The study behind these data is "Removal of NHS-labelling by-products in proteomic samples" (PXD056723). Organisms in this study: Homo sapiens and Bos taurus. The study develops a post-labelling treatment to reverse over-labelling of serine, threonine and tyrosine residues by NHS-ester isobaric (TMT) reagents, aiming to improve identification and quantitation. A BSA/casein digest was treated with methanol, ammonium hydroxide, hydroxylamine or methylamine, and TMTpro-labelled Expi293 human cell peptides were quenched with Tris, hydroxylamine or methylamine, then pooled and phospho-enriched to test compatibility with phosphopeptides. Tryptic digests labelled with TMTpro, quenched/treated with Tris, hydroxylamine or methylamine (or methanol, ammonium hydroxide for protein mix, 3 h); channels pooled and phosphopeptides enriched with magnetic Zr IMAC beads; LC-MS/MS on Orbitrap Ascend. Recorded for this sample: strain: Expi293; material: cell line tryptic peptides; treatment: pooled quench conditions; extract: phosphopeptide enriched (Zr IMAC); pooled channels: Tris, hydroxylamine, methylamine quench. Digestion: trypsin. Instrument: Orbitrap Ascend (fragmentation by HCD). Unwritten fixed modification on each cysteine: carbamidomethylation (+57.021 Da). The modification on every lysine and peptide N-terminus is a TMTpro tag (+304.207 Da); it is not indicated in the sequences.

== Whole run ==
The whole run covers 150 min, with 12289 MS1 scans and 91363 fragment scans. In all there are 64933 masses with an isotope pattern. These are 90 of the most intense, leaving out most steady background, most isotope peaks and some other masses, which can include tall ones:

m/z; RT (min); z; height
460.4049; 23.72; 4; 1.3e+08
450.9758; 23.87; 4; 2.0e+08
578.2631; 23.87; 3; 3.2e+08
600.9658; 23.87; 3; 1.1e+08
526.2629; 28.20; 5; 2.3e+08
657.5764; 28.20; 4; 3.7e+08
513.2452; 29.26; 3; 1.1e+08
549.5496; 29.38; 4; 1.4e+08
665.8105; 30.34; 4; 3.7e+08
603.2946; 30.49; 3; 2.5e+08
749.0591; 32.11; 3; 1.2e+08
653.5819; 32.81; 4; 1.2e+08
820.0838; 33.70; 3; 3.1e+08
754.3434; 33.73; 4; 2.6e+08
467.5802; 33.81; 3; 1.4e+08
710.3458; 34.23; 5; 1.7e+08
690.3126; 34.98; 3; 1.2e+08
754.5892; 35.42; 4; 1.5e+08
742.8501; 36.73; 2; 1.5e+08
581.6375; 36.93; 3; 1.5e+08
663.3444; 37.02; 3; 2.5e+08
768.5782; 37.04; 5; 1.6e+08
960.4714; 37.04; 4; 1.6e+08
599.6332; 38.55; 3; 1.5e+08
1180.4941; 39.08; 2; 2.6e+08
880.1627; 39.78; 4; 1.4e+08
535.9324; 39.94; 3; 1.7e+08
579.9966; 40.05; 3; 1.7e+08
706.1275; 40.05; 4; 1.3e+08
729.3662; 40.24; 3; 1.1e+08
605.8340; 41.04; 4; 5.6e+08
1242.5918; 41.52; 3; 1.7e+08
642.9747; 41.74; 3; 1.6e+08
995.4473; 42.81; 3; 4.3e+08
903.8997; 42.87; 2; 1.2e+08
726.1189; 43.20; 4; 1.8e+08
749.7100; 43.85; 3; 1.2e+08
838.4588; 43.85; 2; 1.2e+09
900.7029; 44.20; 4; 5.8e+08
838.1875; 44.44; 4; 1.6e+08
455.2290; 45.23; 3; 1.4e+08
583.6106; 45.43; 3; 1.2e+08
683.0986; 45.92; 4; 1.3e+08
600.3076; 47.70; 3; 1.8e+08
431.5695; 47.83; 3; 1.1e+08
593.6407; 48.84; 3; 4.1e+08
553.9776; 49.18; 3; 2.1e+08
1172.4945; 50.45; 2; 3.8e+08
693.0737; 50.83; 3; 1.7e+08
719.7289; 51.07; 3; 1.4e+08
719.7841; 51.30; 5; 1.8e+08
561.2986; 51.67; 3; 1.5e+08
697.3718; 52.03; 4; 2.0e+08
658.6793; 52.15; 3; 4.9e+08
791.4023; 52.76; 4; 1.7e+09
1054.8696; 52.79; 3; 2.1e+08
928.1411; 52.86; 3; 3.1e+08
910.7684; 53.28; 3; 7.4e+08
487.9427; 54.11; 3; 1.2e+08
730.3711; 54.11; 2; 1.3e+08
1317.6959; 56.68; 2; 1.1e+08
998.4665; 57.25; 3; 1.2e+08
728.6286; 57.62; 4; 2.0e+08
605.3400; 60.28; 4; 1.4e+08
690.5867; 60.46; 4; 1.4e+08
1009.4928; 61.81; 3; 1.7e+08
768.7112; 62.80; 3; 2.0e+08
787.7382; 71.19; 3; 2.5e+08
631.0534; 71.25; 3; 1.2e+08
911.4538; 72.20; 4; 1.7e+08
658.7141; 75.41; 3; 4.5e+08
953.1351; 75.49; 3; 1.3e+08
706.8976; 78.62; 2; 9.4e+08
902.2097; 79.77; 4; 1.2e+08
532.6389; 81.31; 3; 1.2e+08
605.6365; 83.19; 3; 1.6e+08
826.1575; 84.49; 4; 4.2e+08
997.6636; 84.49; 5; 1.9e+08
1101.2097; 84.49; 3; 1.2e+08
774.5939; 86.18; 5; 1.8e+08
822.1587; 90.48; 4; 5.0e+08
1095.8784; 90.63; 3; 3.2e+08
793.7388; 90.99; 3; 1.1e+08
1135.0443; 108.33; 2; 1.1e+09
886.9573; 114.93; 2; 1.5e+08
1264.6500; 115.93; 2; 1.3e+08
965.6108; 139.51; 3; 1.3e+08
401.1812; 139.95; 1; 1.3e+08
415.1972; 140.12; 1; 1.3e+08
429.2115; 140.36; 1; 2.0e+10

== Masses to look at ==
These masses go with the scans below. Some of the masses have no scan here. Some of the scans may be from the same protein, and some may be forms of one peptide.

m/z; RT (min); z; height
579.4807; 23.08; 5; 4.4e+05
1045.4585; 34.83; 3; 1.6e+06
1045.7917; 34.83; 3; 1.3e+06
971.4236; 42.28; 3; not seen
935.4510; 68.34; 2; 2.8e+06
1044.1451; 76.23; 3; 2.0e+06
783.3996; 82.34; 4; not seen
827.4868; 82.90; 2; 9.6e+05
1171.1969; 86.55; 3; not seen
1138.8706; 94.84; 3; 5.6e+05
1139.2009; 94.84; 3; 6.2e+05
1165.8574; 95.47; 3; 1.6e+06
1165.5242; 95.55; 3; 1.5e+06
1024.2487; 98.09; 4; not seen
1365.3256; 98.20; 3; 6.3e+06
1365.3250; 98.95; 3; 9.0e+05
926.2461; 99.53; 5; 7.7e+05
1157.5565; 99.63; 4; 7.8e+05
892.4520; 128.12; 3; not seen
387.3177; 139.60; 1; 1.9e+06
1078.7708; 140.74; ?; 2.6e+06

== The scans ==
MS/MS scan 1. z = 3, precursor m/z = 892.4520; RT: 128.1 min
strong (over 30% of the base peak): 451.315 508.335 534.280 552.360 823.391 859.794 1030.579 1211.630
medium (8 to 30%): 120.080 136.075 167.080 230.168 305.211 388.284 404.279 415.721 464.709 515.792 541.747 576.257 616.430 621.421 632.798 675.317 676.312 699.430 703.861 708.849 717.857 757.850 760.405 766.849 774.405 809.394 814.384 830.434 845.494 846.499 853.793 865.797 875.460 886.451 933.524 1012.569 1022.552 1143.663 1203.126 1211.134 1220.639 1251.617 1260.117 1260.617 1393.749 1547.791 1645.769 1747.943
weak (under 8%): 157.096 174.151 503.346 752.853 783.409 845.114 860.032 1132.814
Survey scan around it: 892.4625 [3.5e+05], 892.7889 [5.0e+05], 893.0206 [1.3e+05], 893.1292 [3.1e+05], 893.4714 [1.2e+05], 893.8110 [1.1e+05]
Assigned peaks:
451.315: y1 +K
552.360: y2 +T
699.430: y3 +F
846.499: y4 +F
933.524: y5 +S
1030.579: y6 +P
515.792: y6^2
1143.663: y7 +L
1393.749: y9 +SY
1747.943: y13
534.280: b2 +ND
464.709: b5^2 +ARS[Phospho]
541.747: b7^2 +PG
766.849: b11^2
1645.769: b12 +L
823.391: b12^2
1012.569: y6-H2O
1022.552: y16-H3PO4^2
830.434: b5-H3PO4
415.721: b5-H3PO4^2
576.257: b8-H2O^2
632.798: b9-H2O^2
676.312: b10-H2O^2
717.857: b11-H3PO4^2
757.850: b11-H2O^2
1547.791: b12-H3PO4
774.405: b12-H3PO4^2
814.384: b12-H2O^2
859.794: p-H3PO4^3
886.451: p-H2O^3
120.080: imm(F)
136.075: imm(Y)
305.211: cleaved tag
Rank 1: NDARS[Phospho]PGSISYLPSFFTK
Certainty: almost certain
Source protein: Nuclear receptor corepressor 1 (NCOR1, O75376)

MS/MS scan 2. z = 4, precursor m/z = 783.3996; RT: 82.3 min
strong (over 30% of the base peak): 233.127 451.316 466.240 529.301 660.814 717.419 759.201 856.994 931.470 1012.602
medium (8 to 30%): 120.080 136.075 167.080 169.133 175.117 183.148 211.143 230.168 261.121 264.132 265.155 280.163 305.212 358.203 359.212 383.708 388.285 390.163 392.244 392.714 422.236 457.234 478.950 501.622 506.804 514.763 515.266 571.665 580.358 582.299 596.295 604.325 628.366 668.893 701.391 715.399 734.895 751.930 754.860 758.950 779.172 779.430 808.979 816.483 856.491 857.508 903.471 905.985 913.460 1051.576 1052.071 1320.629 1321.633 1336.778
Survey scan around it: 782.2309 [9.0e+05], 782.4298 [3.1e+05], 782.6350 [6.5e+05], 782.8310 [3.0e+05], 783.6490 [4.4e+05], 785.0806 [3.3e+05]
Assigned peaks:
451.316: y1 +K
580.358: y2 +E
717.419: y3 +H
359.212: y3^2
816.483: y4 +V
1012.602: y6 +PV
506.804: y6^2
1336.778: y9 +PQV
668.893: y9^2
905.985: y13^2
604.325: y13^3
392.244: b1 +S
529.301: b2 +H
265.155: b2^2
628.366: b3 +V
715.399: b4 +S
358.203: b4^2
931.470: b6 +SE
466.240: b6^2
514.763: b7^2 +P
596.295: b8^2 +Y
1320.629: b9 +E
660.814: b9^2
751.930: y11-H3PO4^2
856.994: y13-H3PO4^2
1051.576: y16-H3PO4^2
392.714: b5-H2O^2
913.460: b6-H2O
457.234: b6-H2O^2
903.471: a6
183.148: internal PI-CO
211.143: internal PI
233.127: internal PY-CO
261.121: internal PY
390.163: internal EPY
422.236: internal PPQV
136.075: imm(Y)
305.212: cleaved tag
515.266: b7^2 13C
1052.071: y16-H3PO4^2 13C
1321.633: b9 13C
Rank 1: SHVSSEPYEPIS[Phospho]PPQVPVVHEK
Certainty: almost certain
Source protein: Nuclear receptor corepressor 1 (NCOR1, O75376)

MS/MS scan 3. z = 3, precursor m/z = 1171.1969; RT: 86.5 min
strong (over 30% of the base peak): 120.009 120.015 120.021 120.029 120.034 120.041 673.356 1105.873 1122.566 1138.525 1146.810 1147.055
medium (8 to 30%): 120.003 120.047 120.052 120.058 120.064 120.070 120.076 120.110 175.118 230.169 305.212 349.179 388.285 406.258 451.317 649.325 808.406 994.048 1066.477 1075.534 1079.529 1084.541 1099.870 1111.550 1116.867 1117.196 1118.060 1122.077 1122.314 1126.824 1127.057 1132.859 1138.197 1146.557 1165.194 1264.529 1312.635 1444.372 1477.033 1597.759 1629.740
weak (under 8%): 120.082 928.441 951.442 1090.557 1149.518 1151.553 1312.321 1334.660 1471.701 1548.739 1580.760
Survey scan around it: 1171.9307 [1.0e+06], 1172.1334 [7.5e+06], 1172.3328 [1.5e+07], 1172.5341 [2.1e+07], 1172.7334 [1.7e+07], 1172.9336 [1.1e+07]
Assigned peaks:
175.118: y1 +R
349.179: y3 +SS
673.356: y6 +PQV
406.258: b1 +T
951.442: b6
1066.477: b7 +D
928.441: y9-H3PO4
1149.518: y17-H2O^2
1264.529: b9-H3PO4
1138.197: p-H3PO4^3
120.082: imm(F)
305.212: cleaved tag
1138.525: p-H3PO4^3 13C
Rank 1: TCGVNDDES[Phospho]PSKIFM[Oxidation]VGES[Phospho]PQVSSR via the M+1 peak
Certainty: more likely than not
Source protein: DNA helicase B (HELB, Q8NG08), if the peptide is right

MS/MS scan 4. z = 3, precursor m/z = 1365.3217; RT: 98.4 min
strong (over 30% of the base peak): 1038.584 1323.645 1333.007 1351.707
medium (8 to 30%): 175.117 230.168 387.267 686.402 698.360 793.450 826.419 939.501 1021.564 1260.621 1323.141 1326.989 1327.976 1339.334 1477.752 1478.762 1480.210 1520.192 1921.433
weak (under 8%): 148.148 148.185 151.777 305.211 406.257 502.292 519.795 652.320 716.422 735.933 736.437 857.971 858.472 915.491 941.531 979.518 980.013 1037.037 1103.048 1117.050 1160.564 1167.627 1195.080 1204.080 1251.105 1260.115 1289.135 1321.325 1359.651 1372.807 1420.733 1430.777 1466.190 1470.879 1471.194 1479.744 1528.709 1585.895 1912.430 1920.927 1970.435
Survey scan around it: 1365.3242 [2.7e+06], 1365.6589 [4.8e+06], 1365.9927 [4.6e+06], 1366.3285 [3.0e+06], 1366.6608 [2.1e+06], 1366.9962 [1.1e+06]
Assigned peaks:
175.117: y1 +R
387.267: y3 +LV
502.292: y4 +D
716.422: y6 +TL
941.531: y8 +PQ
1038.584: y9 +P
519.795: y9^2
1167.627: y10 +E
1351.707: y12 +PS
406.257: b1 +T
698.360: b3 +YE
826.419: b4 +Q
939.501: b5 +I
686.402: b6^2 +K
1470.879: b7 +V
735.933: b7^2
1585.895: b8 +D
793.450: b8^2
857.971: b9^2 +E
979.518: b11^2 +NE
1260.115: b16^2
1021.564: y9-NH3
1420.733: y13-H3PO4
1477.752: y14-H3PO4
1251.105: b16-H2O^2
1323.141: b18-H3PO4^2
1359.651: p-NH3^3
652.320: internal PPQTLD
305.211: cleaved tag
736.437: b7^2 13C
858.472: b9^2 13C
980.013: b11^2 13C
1260.621: b16^2 13C
1478.762: y14-H3PO4 13C
Rank 1: TYEQIKVDENENCSSLGS[Phospho]PSEPPQTLDLVR
Certainty: almost certain
Source protein: Regulation of nuclear pre-mRNA domain-containing protein 1A (RPRD1A, Q96P16)

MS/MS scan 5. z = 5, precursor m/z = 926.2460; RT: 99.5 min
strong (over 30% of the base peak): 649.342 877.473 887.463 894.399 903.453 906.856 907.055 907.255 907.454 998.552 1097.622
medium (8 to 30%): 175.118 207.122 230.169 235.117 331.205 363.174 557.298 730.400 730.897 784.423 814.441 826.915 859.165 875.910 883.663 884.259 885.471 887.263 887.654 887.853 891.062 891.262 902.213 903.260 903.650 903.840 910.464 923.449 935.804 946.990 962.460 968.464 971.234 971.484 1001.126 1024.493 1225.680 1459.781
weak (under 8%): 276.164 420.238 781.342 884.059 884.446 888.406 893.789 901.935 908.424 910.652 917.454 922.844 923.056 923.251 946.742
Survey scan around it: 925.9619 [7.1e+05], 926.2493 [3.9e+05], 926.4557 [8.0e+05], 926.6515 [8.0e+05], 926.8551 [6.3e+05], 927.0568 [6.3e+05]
Assigned peaks:
175.118: y1 +R
331.205: y3 +GV
557.298: y5 +PE
784.423: y7 +NL
885.471: y8 +T
998.552: y9 +I
1097.622: y10 +V
1225.680: y11 +Q
1459.781: y13 +PH
730.400: y13^2
814.441: y15^2 +PA
649.342: b4-H3PO4
875.910: b11-H3PO4^2
922.844: p-NH3^5
363.174: internal PHQ
730.897: y13^2 13C
Rank 1: SSTS[Phospho]PCGTSKS[Phospho]PNREWEVLQPAPHQVITNLPEGVR
Certainty: about even
Other candidates: SSTS[Phospho]PCGTS[Phospho]KSPNREWEVLQPAPHQVITNLPEGVR, less likely; SS[Phospho]TSPCGTSKS[Phospho]PNREWEVLQPAPHQVITNLPEGVR, less likely; S[Phospho]STSPCGTSKS[Phospho]PNREWEVLQPAPHQVITNLPEGVR, less likely
The site of the modification is ambiguous.
Source protein: Nuclear receptor corepressor 1 (NCOR1, O75376), if the peptide is right

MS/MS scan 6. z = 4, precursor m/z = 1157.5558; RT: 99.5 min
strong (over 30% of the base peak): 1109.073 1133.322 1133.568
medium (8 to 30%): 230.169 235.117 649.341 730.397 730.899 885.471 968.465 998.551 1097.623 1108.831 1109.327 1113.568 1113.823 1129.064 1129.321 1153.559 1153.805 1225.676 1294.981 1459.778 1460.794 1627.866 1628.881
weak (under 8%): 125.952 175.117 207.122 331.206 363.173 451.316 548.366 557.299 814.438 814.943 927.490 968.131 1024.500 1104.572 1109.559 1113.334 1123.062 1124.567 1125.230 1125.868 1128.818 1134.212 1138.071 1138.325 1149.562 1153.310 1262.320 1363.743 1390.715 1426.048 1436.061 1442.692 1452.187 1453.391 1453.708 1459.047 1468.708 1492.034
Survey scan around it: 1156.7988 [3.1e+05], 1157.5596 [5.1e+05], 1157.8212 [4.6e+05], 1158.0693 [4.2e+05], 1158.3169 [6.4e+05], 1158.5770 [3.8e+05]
Assigned peaks:
175.117: y1 +R
331.206: y3 +GV
557.299: y5 +PE
885.471: y8 +TNL
998.551: y9 +I
1097.623: y10 +V
1225.676: y11 +Q
1459.778: y13 +PH
730.397: y13^2
1627.866: y15 +PA
814.438: y15^2
649.341: b4-H3PO4
1153.310: p-NH3^4
730.899: y13^2 13C
814.943: y15^2 13C
1153.559: p-NH3^4 13C
1153.805: p-NH3^4 13C2
1460.794: y13 13C
1628.881: y15 13C
Rank 1: SSTS[Phospho]PCGTSKS[Phospho]PNREWEVLQPAPHQVITNLPEGVR
Certainty: less likely
Other candidates: S[Phospho]STSPCGTSKS[Phospho]PNREWEVLQPAPHQVITNLPEGVR, less likely; SS[Phospho]TSPCGTSKS[Phospho]PNREWEVLQPAPHQVITNLPEGVR, less likely; SSTS[Phospho]PCGTS[Phospho]KSPNREWEVLQPAPHQVITNLPEGVR, less likely
The site of the modification is ambiguous.
Source protein: Nuclear receptor corepressor 1 (NCOR1, O75376), if the peptide is right

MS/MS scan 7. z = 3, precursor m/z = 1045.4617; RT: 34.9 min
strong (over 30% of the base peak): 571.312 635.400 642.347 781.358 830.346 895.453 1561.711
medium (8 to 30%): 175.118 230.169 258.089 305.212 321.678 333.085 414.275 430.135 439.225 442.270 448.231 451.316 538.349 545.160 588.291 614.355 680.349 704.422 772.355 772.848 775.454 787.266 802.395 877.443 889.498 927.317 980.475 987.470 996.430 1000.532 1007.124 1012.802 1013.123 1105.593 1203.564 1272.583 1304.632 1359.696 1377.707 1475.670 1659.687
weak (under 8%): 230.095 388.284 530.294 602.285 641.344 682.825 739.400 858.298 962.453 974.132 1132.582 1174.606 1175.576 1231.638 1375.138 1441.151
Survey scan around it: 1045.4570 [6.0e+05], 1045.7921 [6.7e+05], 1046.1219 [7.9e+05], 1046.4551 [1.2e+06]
Assigned peaks:
451.316: y1 +K
538.349: y2 +S
635.400: y3 +P
802.395: y4 +S[Phospho]
987.470: y6 +NA
1659.687: y12
830.346: y12^2
442.270: b1 +H
571.312: b2 +E
642.347: b3 +A
321.678: b3^2
739.400: b4 +P
1203.564: b8
602.285: b8^2
1475.670: b11 +SGQ
704.422: y4-H3PO4
775.454: y5-H3PO4
889.498: y6-H3PO4
1132.582: y8-H3PO4
1304.632: y10-H3PO4
1561.711: y12-H3PO4
781.358: y12-H3PO4^2
895.453: b6-H3PO4
448.231: b6-H3PO4^2
1105.593: b8-H3PO4
1272.583: b9-H2O
1377.707: b11-H3PO4
414.275: a1
614.355: a3
1175.576: a8
1012.802: p-H3PO4^3
230.095: internal PC-CO
258.089: internal PC
333.085: internal CGD
430.135: internal PCGD
545.160: internal PCGDD
305.212: cleaved tag
Rank 1: HEAPSS[Phospho]PISGQPCGDDQNAS[Phospho]PSK
Certainty: highly likely
Other candidates: HEAPS[Phospho]SPISGQPCGDDQNAS[Phospho]PSK, less likely
The site of the modification is ambiguous.
Source protein: Nuclear receptor corepressor 1 (NCOR1, O75376)

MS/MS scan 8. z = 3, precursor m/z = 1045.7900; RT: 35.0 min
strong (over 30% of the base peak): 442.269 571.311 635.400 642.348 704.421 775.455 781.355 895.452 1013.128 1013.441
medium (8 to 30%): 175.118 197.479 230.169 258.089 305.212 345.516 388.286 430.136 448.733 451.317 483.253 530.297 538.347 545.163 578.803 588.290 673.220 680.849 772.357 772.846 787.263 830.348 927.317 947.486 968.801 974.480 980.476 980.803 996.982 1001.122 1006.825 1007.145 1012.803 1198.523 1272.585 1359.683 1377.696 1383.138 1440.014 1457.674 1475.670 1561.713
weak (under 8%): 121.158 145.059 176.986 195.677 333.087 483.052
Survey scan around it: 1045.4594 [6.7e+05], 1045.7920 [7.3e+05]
Assigned peaks:
451.317: y1 +K
538.347: y2 +S
635.400: y3 +P
830.348: y12^2
442.269: b1 +H
571.311: b2 +E
642.348: b3 +A
1475.670: b11
704.421: y4-H3PO4
775.455: y5-H3PO4
1561.713: y12-H3PO4
781.355: y12-H3PO4^2
895.452: b6-H3PO4
1272.585: b9-H2O
1377.696: b11-H3PO4
1457.674: b11-H2O
1012.803: p-H3PO4^3
145.059: internal SG
258.089: internal PC
430.136: internal PCGD
483.253: internal PISGQ
545.163: internal PCGDD
673.220: internal PCGDDQ
305.212: cleaved tag
Rank 1: HEAPSS[Phospho]PISGQPCGDDQNAS[Phospho]PSK via the M+1 peak
Certainty: more likely than not
Other candidates: HEAPS[Phospho]SPISGQPCGDDQNAS[Phospho]PSK via the M+1 peak, less likely
The site of the modification is ambiguous.
Source protein: Nuclear receptor corepressor 1 (NCOR1, O75376)

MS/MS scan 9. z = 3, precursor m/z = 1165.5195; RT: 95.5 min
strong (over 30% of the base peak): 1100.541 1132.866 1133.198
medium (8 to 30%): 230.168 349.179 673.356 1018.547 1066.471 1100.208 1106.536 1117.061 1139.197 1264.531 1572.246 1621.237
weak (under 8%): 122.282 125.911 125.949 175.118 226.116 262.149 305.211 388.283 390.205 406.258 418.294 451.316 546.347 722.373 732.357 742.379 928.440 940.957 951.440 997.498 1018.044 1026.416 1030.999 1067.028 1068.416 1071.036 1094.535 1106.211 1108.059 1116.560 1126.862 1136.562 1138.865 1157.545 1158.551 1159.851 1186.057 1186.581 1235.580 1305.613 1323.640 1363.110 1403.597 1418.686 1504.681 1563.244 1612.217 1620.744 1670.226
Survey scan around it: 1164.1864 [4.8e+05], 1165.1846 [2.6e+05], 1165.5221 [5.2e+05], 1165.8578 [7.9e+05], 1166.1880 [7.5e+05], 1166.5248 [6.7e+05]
Assigned peaks:
175.118: y1 +R
262.149: y2 +S
349.179: y3 +S
673.356: y6 +PQV
1026.416: y9 +GES[Phospho]
1403.597: y12 +FMV
1067.028: y16^2
406.258: b1 +T
722.373: b4 +CGV
951.440: b6 +ND
1066.471: b7 +D
742.379: y7-H3PO4
928.440: y9-H3PO4
1158.551: y11-H3PO4
1305.613: y12-H3PO4
1418.686: y13-H3PO4
1018.044: y16-H3PO4^2
1264.531: b9-H3PO4
940.957: b12-H3PO4^2
997.498: b13-H3PO4^2
1071.036: b14-H3PO4^2
1136.562: b15-H3PO4^2
1132.866: p-H3PO4^3
1159.851: p-NH3^3
305.211: cleaved tag
1018.547: y16-H3PO4^2 13C
1133.198: p-H3PO4^3 13C
Rank 1: TCGVNDDES[Phospho]PSKIFMVGES[Phospho]PQVSSR
Certainty: almost certain
Source protein: DNA helicase B (HELB, Q8NG08)

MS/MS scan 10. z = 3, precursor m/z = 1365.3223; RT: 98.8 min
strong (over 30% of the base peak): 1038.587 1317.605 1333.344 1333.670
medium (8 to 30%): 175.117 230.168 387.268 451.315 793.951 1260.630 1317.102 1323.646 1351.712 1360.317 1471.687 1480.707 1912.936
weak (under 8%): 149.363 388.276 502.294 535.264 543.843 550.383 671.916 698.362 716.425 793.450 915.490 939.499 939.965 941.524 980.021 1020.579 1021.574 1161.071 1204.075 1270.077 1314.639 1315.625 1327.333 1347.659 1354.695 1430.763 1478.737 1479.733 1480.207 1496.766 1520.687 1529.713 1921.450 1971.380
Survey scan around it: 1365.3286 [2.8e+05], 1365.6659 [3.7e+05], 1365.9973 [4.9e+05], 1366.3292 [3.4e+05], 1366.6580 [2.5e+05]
Assigned peaks:
175.117: y1 +R
387.268: y3 +LV
502.294: y4 +D
716.425: y6 +TL
941.524: y8 +PQ
1038.587: y9 +P
1351.712: y12 +PSE
698.362: b3 +TYE
939.499: b5 +QI
793.450: b8^2 +KVD
1020.579: y9-H2O
793.951: b8^2 13C
1021.574: y9-H2O 13C
Rank 1: TYEQIKVDENENCSSLGS[Phospho]PSEPPQTLDLVR
Certainty: about even
Other candidates: TYEQIKVDENENCS[Phospho]SLGSPSEPPQTLDLVR, less likely; TYEQIKVDENENCSS[Phospho]LGSPSEPPQTLDLVR, less likely
The site of the modification is ambiguous.
Source protein: Regulation of nuclear pre-mRNA domain-containing protein 1A (RPRD1A, Q96P16)

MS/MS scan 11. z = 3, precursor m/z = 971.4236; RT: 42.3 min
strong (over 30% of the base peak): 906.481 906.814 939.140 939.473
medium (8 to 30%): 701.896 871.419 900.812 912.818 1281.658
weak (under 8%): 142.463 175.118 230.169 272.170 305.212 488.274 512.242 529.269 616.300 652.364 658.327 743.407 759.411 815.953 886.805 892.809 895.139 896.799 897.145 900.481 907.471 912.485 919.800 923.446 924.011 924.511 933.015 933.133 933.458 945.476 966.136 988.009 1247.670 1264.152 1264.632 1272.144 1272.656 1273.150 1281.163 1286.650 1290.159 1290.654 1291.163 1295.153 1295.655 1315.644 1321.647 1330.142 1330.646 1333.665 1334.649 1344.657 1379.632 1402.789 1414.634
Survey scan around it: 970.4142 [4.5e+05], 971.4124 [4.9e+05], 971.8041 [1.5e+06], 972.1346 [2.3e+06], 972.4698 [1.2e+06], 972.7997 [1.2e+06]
Assigned peaks: -
Rank 1: unidentified

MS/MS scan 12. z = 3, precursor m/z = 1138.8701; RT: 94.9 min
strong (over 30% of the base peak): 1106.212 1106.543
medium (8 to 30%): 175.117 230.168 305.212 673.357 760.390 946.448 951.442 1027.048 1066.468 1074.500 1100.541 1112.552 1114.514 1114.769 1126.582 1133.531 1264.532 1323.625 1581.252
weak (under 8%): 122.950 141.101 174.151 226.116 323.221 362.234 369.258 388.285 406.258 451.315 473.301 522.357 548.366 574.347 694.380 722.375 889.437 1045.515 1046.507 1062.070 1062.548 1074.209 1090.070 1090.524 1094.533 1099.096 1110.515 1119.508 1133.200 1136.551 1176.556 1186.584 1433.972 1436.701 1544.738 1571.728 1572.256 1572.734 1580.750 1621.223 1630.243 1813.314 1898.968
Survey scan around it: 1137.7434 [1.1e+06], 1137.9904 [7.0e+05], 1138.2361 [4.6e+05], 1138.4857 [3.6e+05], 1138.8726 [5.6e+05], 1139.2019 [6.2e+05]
Compared with scan 9, this peptide measures about 79.95 Da lighter. Shared peaks include that scan's b1, b4, b6, b7, y1 and y6. Moved by the same mass, divided by the ion's charge: that scan's y9 to 946.448, y12 to 1323.625, y16^2 to 1027.048.
Assigned peaks:
175.117: y1 +R
673.357: y6
760.390: y7 +S
889.437: y8 +E
946.448: y9 +G
1045.515: y10 +V
1176.556: y11 +M
1323.625: y12 +F
1436.701: y13 +I
1027.048: y16^2 +PSK
406.258: b1 +T
722.375: b4 +CGV
951.442: b6 +ND
1066.468: b7 +D
1264.532: b9-H3PO4
1136.551: b15-H3PO4^2
694.380: a4
1106.212: p-H3PO4^3
1133.200: p-NH3^3
305.212: cleaved tag
1106.543: p-H3PO4^3 13C
1133.531: p-NH3^3 13C
Rank 1: TCGVNDDES[Phospho]PSKIFMVGESPQVSSR
Certainty: almost certain
Source protein: DNA helicase B (HELB, Q8NG08)

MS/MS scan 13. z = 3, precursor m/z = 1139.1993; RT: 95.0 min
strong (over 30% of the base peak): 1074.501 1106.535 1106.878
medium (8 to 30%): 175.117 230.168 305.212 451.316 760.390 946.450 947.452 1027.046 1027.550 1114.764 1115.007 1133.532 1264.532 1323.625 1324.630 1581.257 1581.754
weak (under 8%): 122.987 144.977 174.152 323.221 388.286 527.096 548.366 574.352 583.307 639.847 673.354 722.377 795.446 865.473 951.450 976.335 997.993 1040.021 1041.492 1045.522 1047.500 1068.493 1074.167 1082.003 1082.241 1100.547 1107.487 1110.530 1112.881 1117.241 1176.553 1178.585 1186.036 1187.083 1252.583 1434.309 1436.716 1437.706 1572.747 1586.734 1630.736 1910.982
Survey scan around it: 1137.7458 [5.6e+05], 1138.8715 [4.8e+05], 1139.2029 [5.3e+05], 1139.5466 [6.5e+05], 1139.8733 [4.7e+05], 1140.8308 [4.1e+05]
Assigned peaks:
175.117: y1 +R
673.354: y6
760.390: y7 +S
946.450: y9 +GE
1045.522: y10 +V
1176.553: y11 +M
1323.625: y12 +F
1436.716: y13 +I
1027.046: y16^2 +PSK
722.377: b4
951.450: b6 +ND
1264.532: b9-H3PO4
305.212: cleaved tag
947.452: y9 13C
1027.550: y16^2 13C
1324.630: y12 13C
Rank 1: TCGVNDDES[Phospho]PSKIFMVGESPQVSSR via the M+1 peak
Certainty: highly likely
Source protein: DNA helicase B (HELB, Q8NG08)

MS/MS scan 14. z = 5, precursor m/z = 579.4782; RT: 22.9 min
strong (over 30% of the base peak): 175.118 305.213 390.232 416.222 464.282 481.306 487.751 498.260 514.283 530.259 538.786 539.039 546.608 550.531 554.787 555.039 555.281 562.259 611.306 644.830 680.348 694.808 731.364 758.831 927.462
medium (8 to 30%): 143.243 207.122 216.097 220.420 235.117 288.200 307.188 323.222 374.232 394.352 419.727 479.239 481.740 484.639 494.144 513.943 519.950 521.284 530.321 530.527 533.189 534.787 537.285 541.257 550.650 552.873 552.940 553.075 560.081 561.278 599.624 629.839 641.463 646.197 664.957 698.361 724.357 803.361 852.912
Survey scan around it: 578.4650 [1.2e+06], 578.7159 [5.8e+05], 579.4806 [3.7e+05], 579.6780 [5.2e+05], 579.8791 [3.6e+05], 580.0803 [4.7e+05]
Assigned peaks:
175.118: y1 +R
416.222: y4 +PGS
487.751: y8^2
537.285: y9^2 +V
644.830: y11^2 +QS
680.348: y12^2 +A
803.361: b11^2
479.239: y8-NH3^2
498.260: b6-H3PO4^2
611.306: b8-H3PO4^2
694.808: b9-H2O^2
758.831: b10-H2O^2
305.213: cleaved tag
Rank 1: TSNRYS[Phospho]PESQAQSVHHQRPGSR
Certainty: about even
Other candidates: TS[Phospho]NRYSPESQAQSVHHQRPGSR, less likely; TSNRY[Phospho]SPESQAQSVHHQRPGSR, less likely; T[Phospho]SNRYSPESQAQSVHHQRPGSR, less likely
The site of the modification is ambiguous.
Source protein: Nuclear receptor corepressor 1 (NCOR1, O75376)

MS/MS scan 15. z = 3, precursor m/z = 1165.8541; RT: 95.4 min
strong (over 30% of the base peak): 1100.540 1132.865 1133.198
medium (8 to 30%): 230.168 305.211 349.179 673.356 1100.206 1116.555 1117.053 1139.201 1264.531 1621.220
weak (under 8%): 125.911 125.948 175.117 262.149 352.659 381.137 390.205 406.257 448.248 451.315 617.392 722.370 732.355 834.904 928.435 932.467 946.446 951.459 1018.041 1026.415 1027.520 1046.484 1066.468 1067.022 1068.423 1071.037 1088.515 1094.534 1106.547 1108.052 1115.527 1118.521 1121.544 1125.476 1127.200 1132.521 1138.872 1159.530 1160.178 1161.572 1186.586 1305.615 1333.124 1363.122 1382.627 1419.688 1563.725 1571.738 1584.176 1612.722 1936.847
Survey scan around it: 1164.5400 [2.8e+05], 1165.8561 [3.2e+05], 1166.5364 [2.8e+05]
Assigned peaks:
175.117: y1 +R
262.149: y2 +S
349.179: y3 +S
448.248: y4 +V
673.356: y6 +PQ
1026.415: y9 +GES[Phospho]
1125.476: y10 +V
1067.022: y16^2
406.257: b1 +T
722.370: b4 +CGV
1066.468: b7 +NDD
1046.484: b13^2
928.435: y9-H3PO4
1027.520: y10-H3PO4
1305.615: y12-H3PO4
1018.041: y16-H3PO4^2
1264.531: b9-H3PO4
1071.037: b14-H3PO4^2
1132.865: p-H3PO4^3
1159.530: p-H2O^3
305.211: cleaved tag
1133.198: p-H3PO4^3 13C
Rank 1: TCGVNDDES[Phospho]PSKIFMVGES[Phospho]PQVSSR via the M+1 peak
Certainty: almost certain
Source protein: DNA helicase B (HELB, Q8NG08)

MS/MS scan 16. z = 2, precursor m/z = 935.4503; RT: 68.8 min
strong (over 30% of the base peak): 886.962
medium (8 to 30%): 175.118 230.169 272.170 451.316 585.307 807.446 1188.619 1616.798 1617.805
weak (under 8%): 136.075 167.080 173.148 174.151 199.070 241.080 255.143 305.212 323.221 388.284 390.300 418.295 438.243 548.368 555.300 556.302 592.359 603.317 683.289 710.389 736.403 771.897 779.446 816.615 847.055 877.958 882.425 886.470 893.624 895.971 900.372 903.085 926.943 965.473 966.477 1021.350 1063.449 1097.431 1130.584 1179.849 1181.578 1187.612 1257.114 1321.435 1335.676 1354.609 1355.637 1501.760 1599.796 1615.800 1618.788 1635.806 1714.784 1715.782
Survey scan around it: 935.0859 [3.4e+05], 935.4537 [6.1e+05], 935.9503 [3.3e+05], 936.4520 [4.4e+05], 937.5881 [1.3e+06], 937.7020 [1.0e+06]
Assigned peaks:
175.118: y1 +R
272.170: y2 +P
683.289: y5 +FPS[Phospho]
1063.449: y9
418.295: b1 +L
592.359: b3 +SS
736.403: b5 +SG
807.446: b6 +A
1187.612: b10
255.143: y2-NH3
438.243: y4-H3PO4
585.307: y5-H3PO4
965.473: y9-H3PO4
1354.609: y14-H3PO4
390.300: a1
779.446: a6
886.470: p-H3PO4^2
926.943: p-NH3^2
305.212: cleaved tag
Rank 1: LSSSGAPPADFPS[Phospho]PR
Certainty: almost certain
Source protein: DNA helicase B (HELB, Q8NG08)

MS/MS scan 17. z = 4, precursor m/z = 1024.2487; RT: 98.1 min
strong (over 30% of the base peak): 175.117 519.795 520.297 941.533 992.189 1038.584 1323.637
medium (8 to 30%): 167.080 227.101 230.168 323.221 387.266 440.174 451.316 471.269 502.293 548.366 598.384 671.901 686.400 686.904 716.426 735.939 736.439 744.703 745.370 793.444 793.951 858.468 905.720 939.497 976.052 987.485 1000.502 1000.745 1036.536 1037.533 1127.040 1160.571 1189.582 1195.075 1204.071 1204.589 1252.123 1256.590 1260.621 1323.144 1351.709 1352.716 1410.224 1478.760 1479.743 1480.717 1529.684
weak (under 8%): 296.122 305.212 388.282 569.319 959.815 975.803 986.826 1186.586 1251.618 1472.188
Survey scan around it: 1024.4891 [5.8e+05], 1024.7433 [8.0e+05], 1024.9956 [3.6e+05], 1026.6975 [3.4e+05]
Same neutral mass as scan 4, at another charge and at about the same time. The peaks in common include scan 4's y1, y3, y4, y6, y8, y9, y9^2 and y12.
Assigned peaks:
175.117: y1 +R
387.266: y3 +LV
502.293: y4 +D
716.426: y6 +TL
941.533: y8 +PQ
471.269: y8^2
1038.584: y9 +P
519.795: y9^2
1351.709: y12 +PSE
569.319: b2 +TY
939.497: b5 +EQI
686.400: b6^2 +K
735.939: b7^2 +V
793.444: b8^2 +D
1036.536: b12^2
1195.075: b15-NH3^2
1251.618: b16-NH3^2
1323.144: b18-H3PO4^2
305.212: cleaved tag
736.439: b7^2 13C
793.951: b8^2 13C
1252.123: b16-NH3^2 13C
1323.637: b18-H3PO4^2 13C
1352.716: y12 13C
Rank 1: TYEQIKVDENENCSSLGS[Phospho]PSEPPQTLDLVR
Certainty: about even
Other candidates: TYEQIKVDENENCSS[Phospho]LGSPSEPPQTLDLVR, less likely; TYEQIKVDENENCS[Phospho]SLGSPSEPPQTLDLVR, less likely
The site of the modification is ambiguous.
Source protein: Regulation of nuclear pre-mRNA domain-containing protein 1A (RPRD1A, Q96P16)

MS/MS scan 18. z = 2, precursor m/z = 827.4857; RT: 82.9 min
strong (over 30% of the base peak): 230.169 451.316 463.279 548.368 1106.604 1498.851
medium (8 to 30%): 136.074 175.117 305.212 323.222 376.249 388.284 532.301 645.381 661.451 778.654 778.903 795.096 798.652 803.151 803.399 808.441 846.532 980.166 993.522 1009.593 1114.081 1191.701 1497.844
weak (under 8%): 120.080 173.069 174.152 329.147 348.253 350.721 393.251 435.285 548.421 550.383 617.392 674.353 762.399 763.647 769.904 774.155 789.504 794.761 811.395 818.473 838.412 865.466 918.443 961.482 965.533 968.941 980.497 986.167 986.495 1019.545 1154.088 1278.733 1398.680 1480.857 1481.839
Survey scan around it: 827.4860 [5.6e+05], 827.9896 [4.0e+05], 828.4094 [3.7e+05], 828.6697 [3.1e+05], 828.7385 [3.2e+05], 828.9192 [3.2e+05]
Assigned peaks:
451.316: y1 +K
548.368: y2 +P
661.451: y3 +L
789.504: y4 +Q
846.532: y5 +G
1278.733: y9
376.249: b1 +A
808.441: b5
865.466: b6 +G
993.522: b7 +Q
1106.604: b8 +L
348.253: a1
965.533: a7
120.080: imm(F)
305.212: cleaved tag
Rank 1: AFGVEGQLPK
Certainty: about even
Other candidates: AFGVEGQPLK, less likely
Two adjacent residues could be the other way round.

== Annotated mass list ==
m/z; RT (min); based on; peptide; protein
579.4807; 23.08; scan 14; TSNRYS[Phospho]PESQAQSVHHQRPGSR (site uncertain); NCOR1
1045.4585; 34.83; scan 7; HEAPSS[Phospho]PISGQPCGDDQNAS[Phospho]PSK (site uncertain); NCOR1
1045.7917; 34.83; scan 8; HEAPSS[Phospho]PISGQPCGDDQNAS[Phospho]PSK via the M+1 peak (site uncertain); NCOR1
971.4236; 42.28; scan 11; unknown; -
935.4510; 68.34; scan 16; LSSSGAPPADFPS[Phospho]PR; HELB
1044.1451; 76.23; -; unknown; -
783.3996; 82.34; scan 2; SHVSSEPYEPIS[Phospho]PPQVPVVHEK; NCOR1
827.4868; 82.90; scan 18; AFGVEGQLPK (only a guess); -
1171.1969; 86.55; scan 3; TCGVNDDES[Phospho]PSKIFM[Oxidation]VGES[Phospho]PQVSSR via the M+1 peak (uncertain); HELB, if the peptide is right
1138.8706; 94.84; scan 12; TCGVNDDES[Phospho]PSKIFMVGESPQVSSR; HELB
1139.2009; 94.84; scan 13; TCGVNDDES[Phospho]PSKIFMVGESPQVSSR via the M+1 peak; HELB
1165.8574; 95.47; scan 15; TCGVNDDES[Phospho]PSKIFMVGES[Phospho]PQVSSR via the M+1 peak; HELB
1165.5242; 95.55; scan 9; TCGVNDDES[Phospho]PSKIFMVGES[Phospho]PQVSSR; HELB
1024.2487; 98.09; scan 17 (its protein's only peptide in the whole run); TYEQIKVDENENCSSLGS[Phospho]PSEPPQTLDLVR (site uncertain); RPRD1A (rests on one peptide)
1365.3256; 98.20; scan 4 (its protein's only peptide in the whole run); TYEQIKVDENENCSSLGS[Phospho]PSEPPQTLDLVR; RPRD1A (rests on one peptide)
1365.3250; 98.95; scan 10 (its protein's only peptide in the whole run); TYEQIKVDENENCSSLGS[Phospho]PSEPPQTLDLVR (site uncertain); RPRD1A (rests on one peptide)
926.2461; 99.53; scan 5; SSTS[Phospho]PCGTSKS[Phospho]PNREWEVLQPAPHQVITNLPEGVR (only a guess); NCOR1, if the peptide is right
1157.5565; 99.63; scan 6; SSTS[Phospho]PCGTSKS[Phospho]PNREWEVLQPAPHQVITNLPEGVR (only a guess); NCOR1, if the peptide is right
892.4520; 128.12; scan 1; NDARS[Phospho]PGSISYLPSFFTK; NCOR1
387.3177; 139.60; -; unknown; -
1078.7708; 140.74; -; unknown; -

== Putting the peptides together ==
- Scans 1, 2, 7, 8 and 14: 4 peptides of Nuclear receptor corepressor 1 (NCOR1, O75376). These scans cover residues 153-175, 2097-2118, 2140-2161 and 2180-2197 of its 2440 residues. Scans 5 and 6 may belong here too.
- Scans 9, 12, 13, 15 and 16: 2 peptides of DNA helicase B (HELB, Q8NG08). These scans cover residues 955-969 and 1040-1064 of its 1087 residues. Scan 3 may belong here too.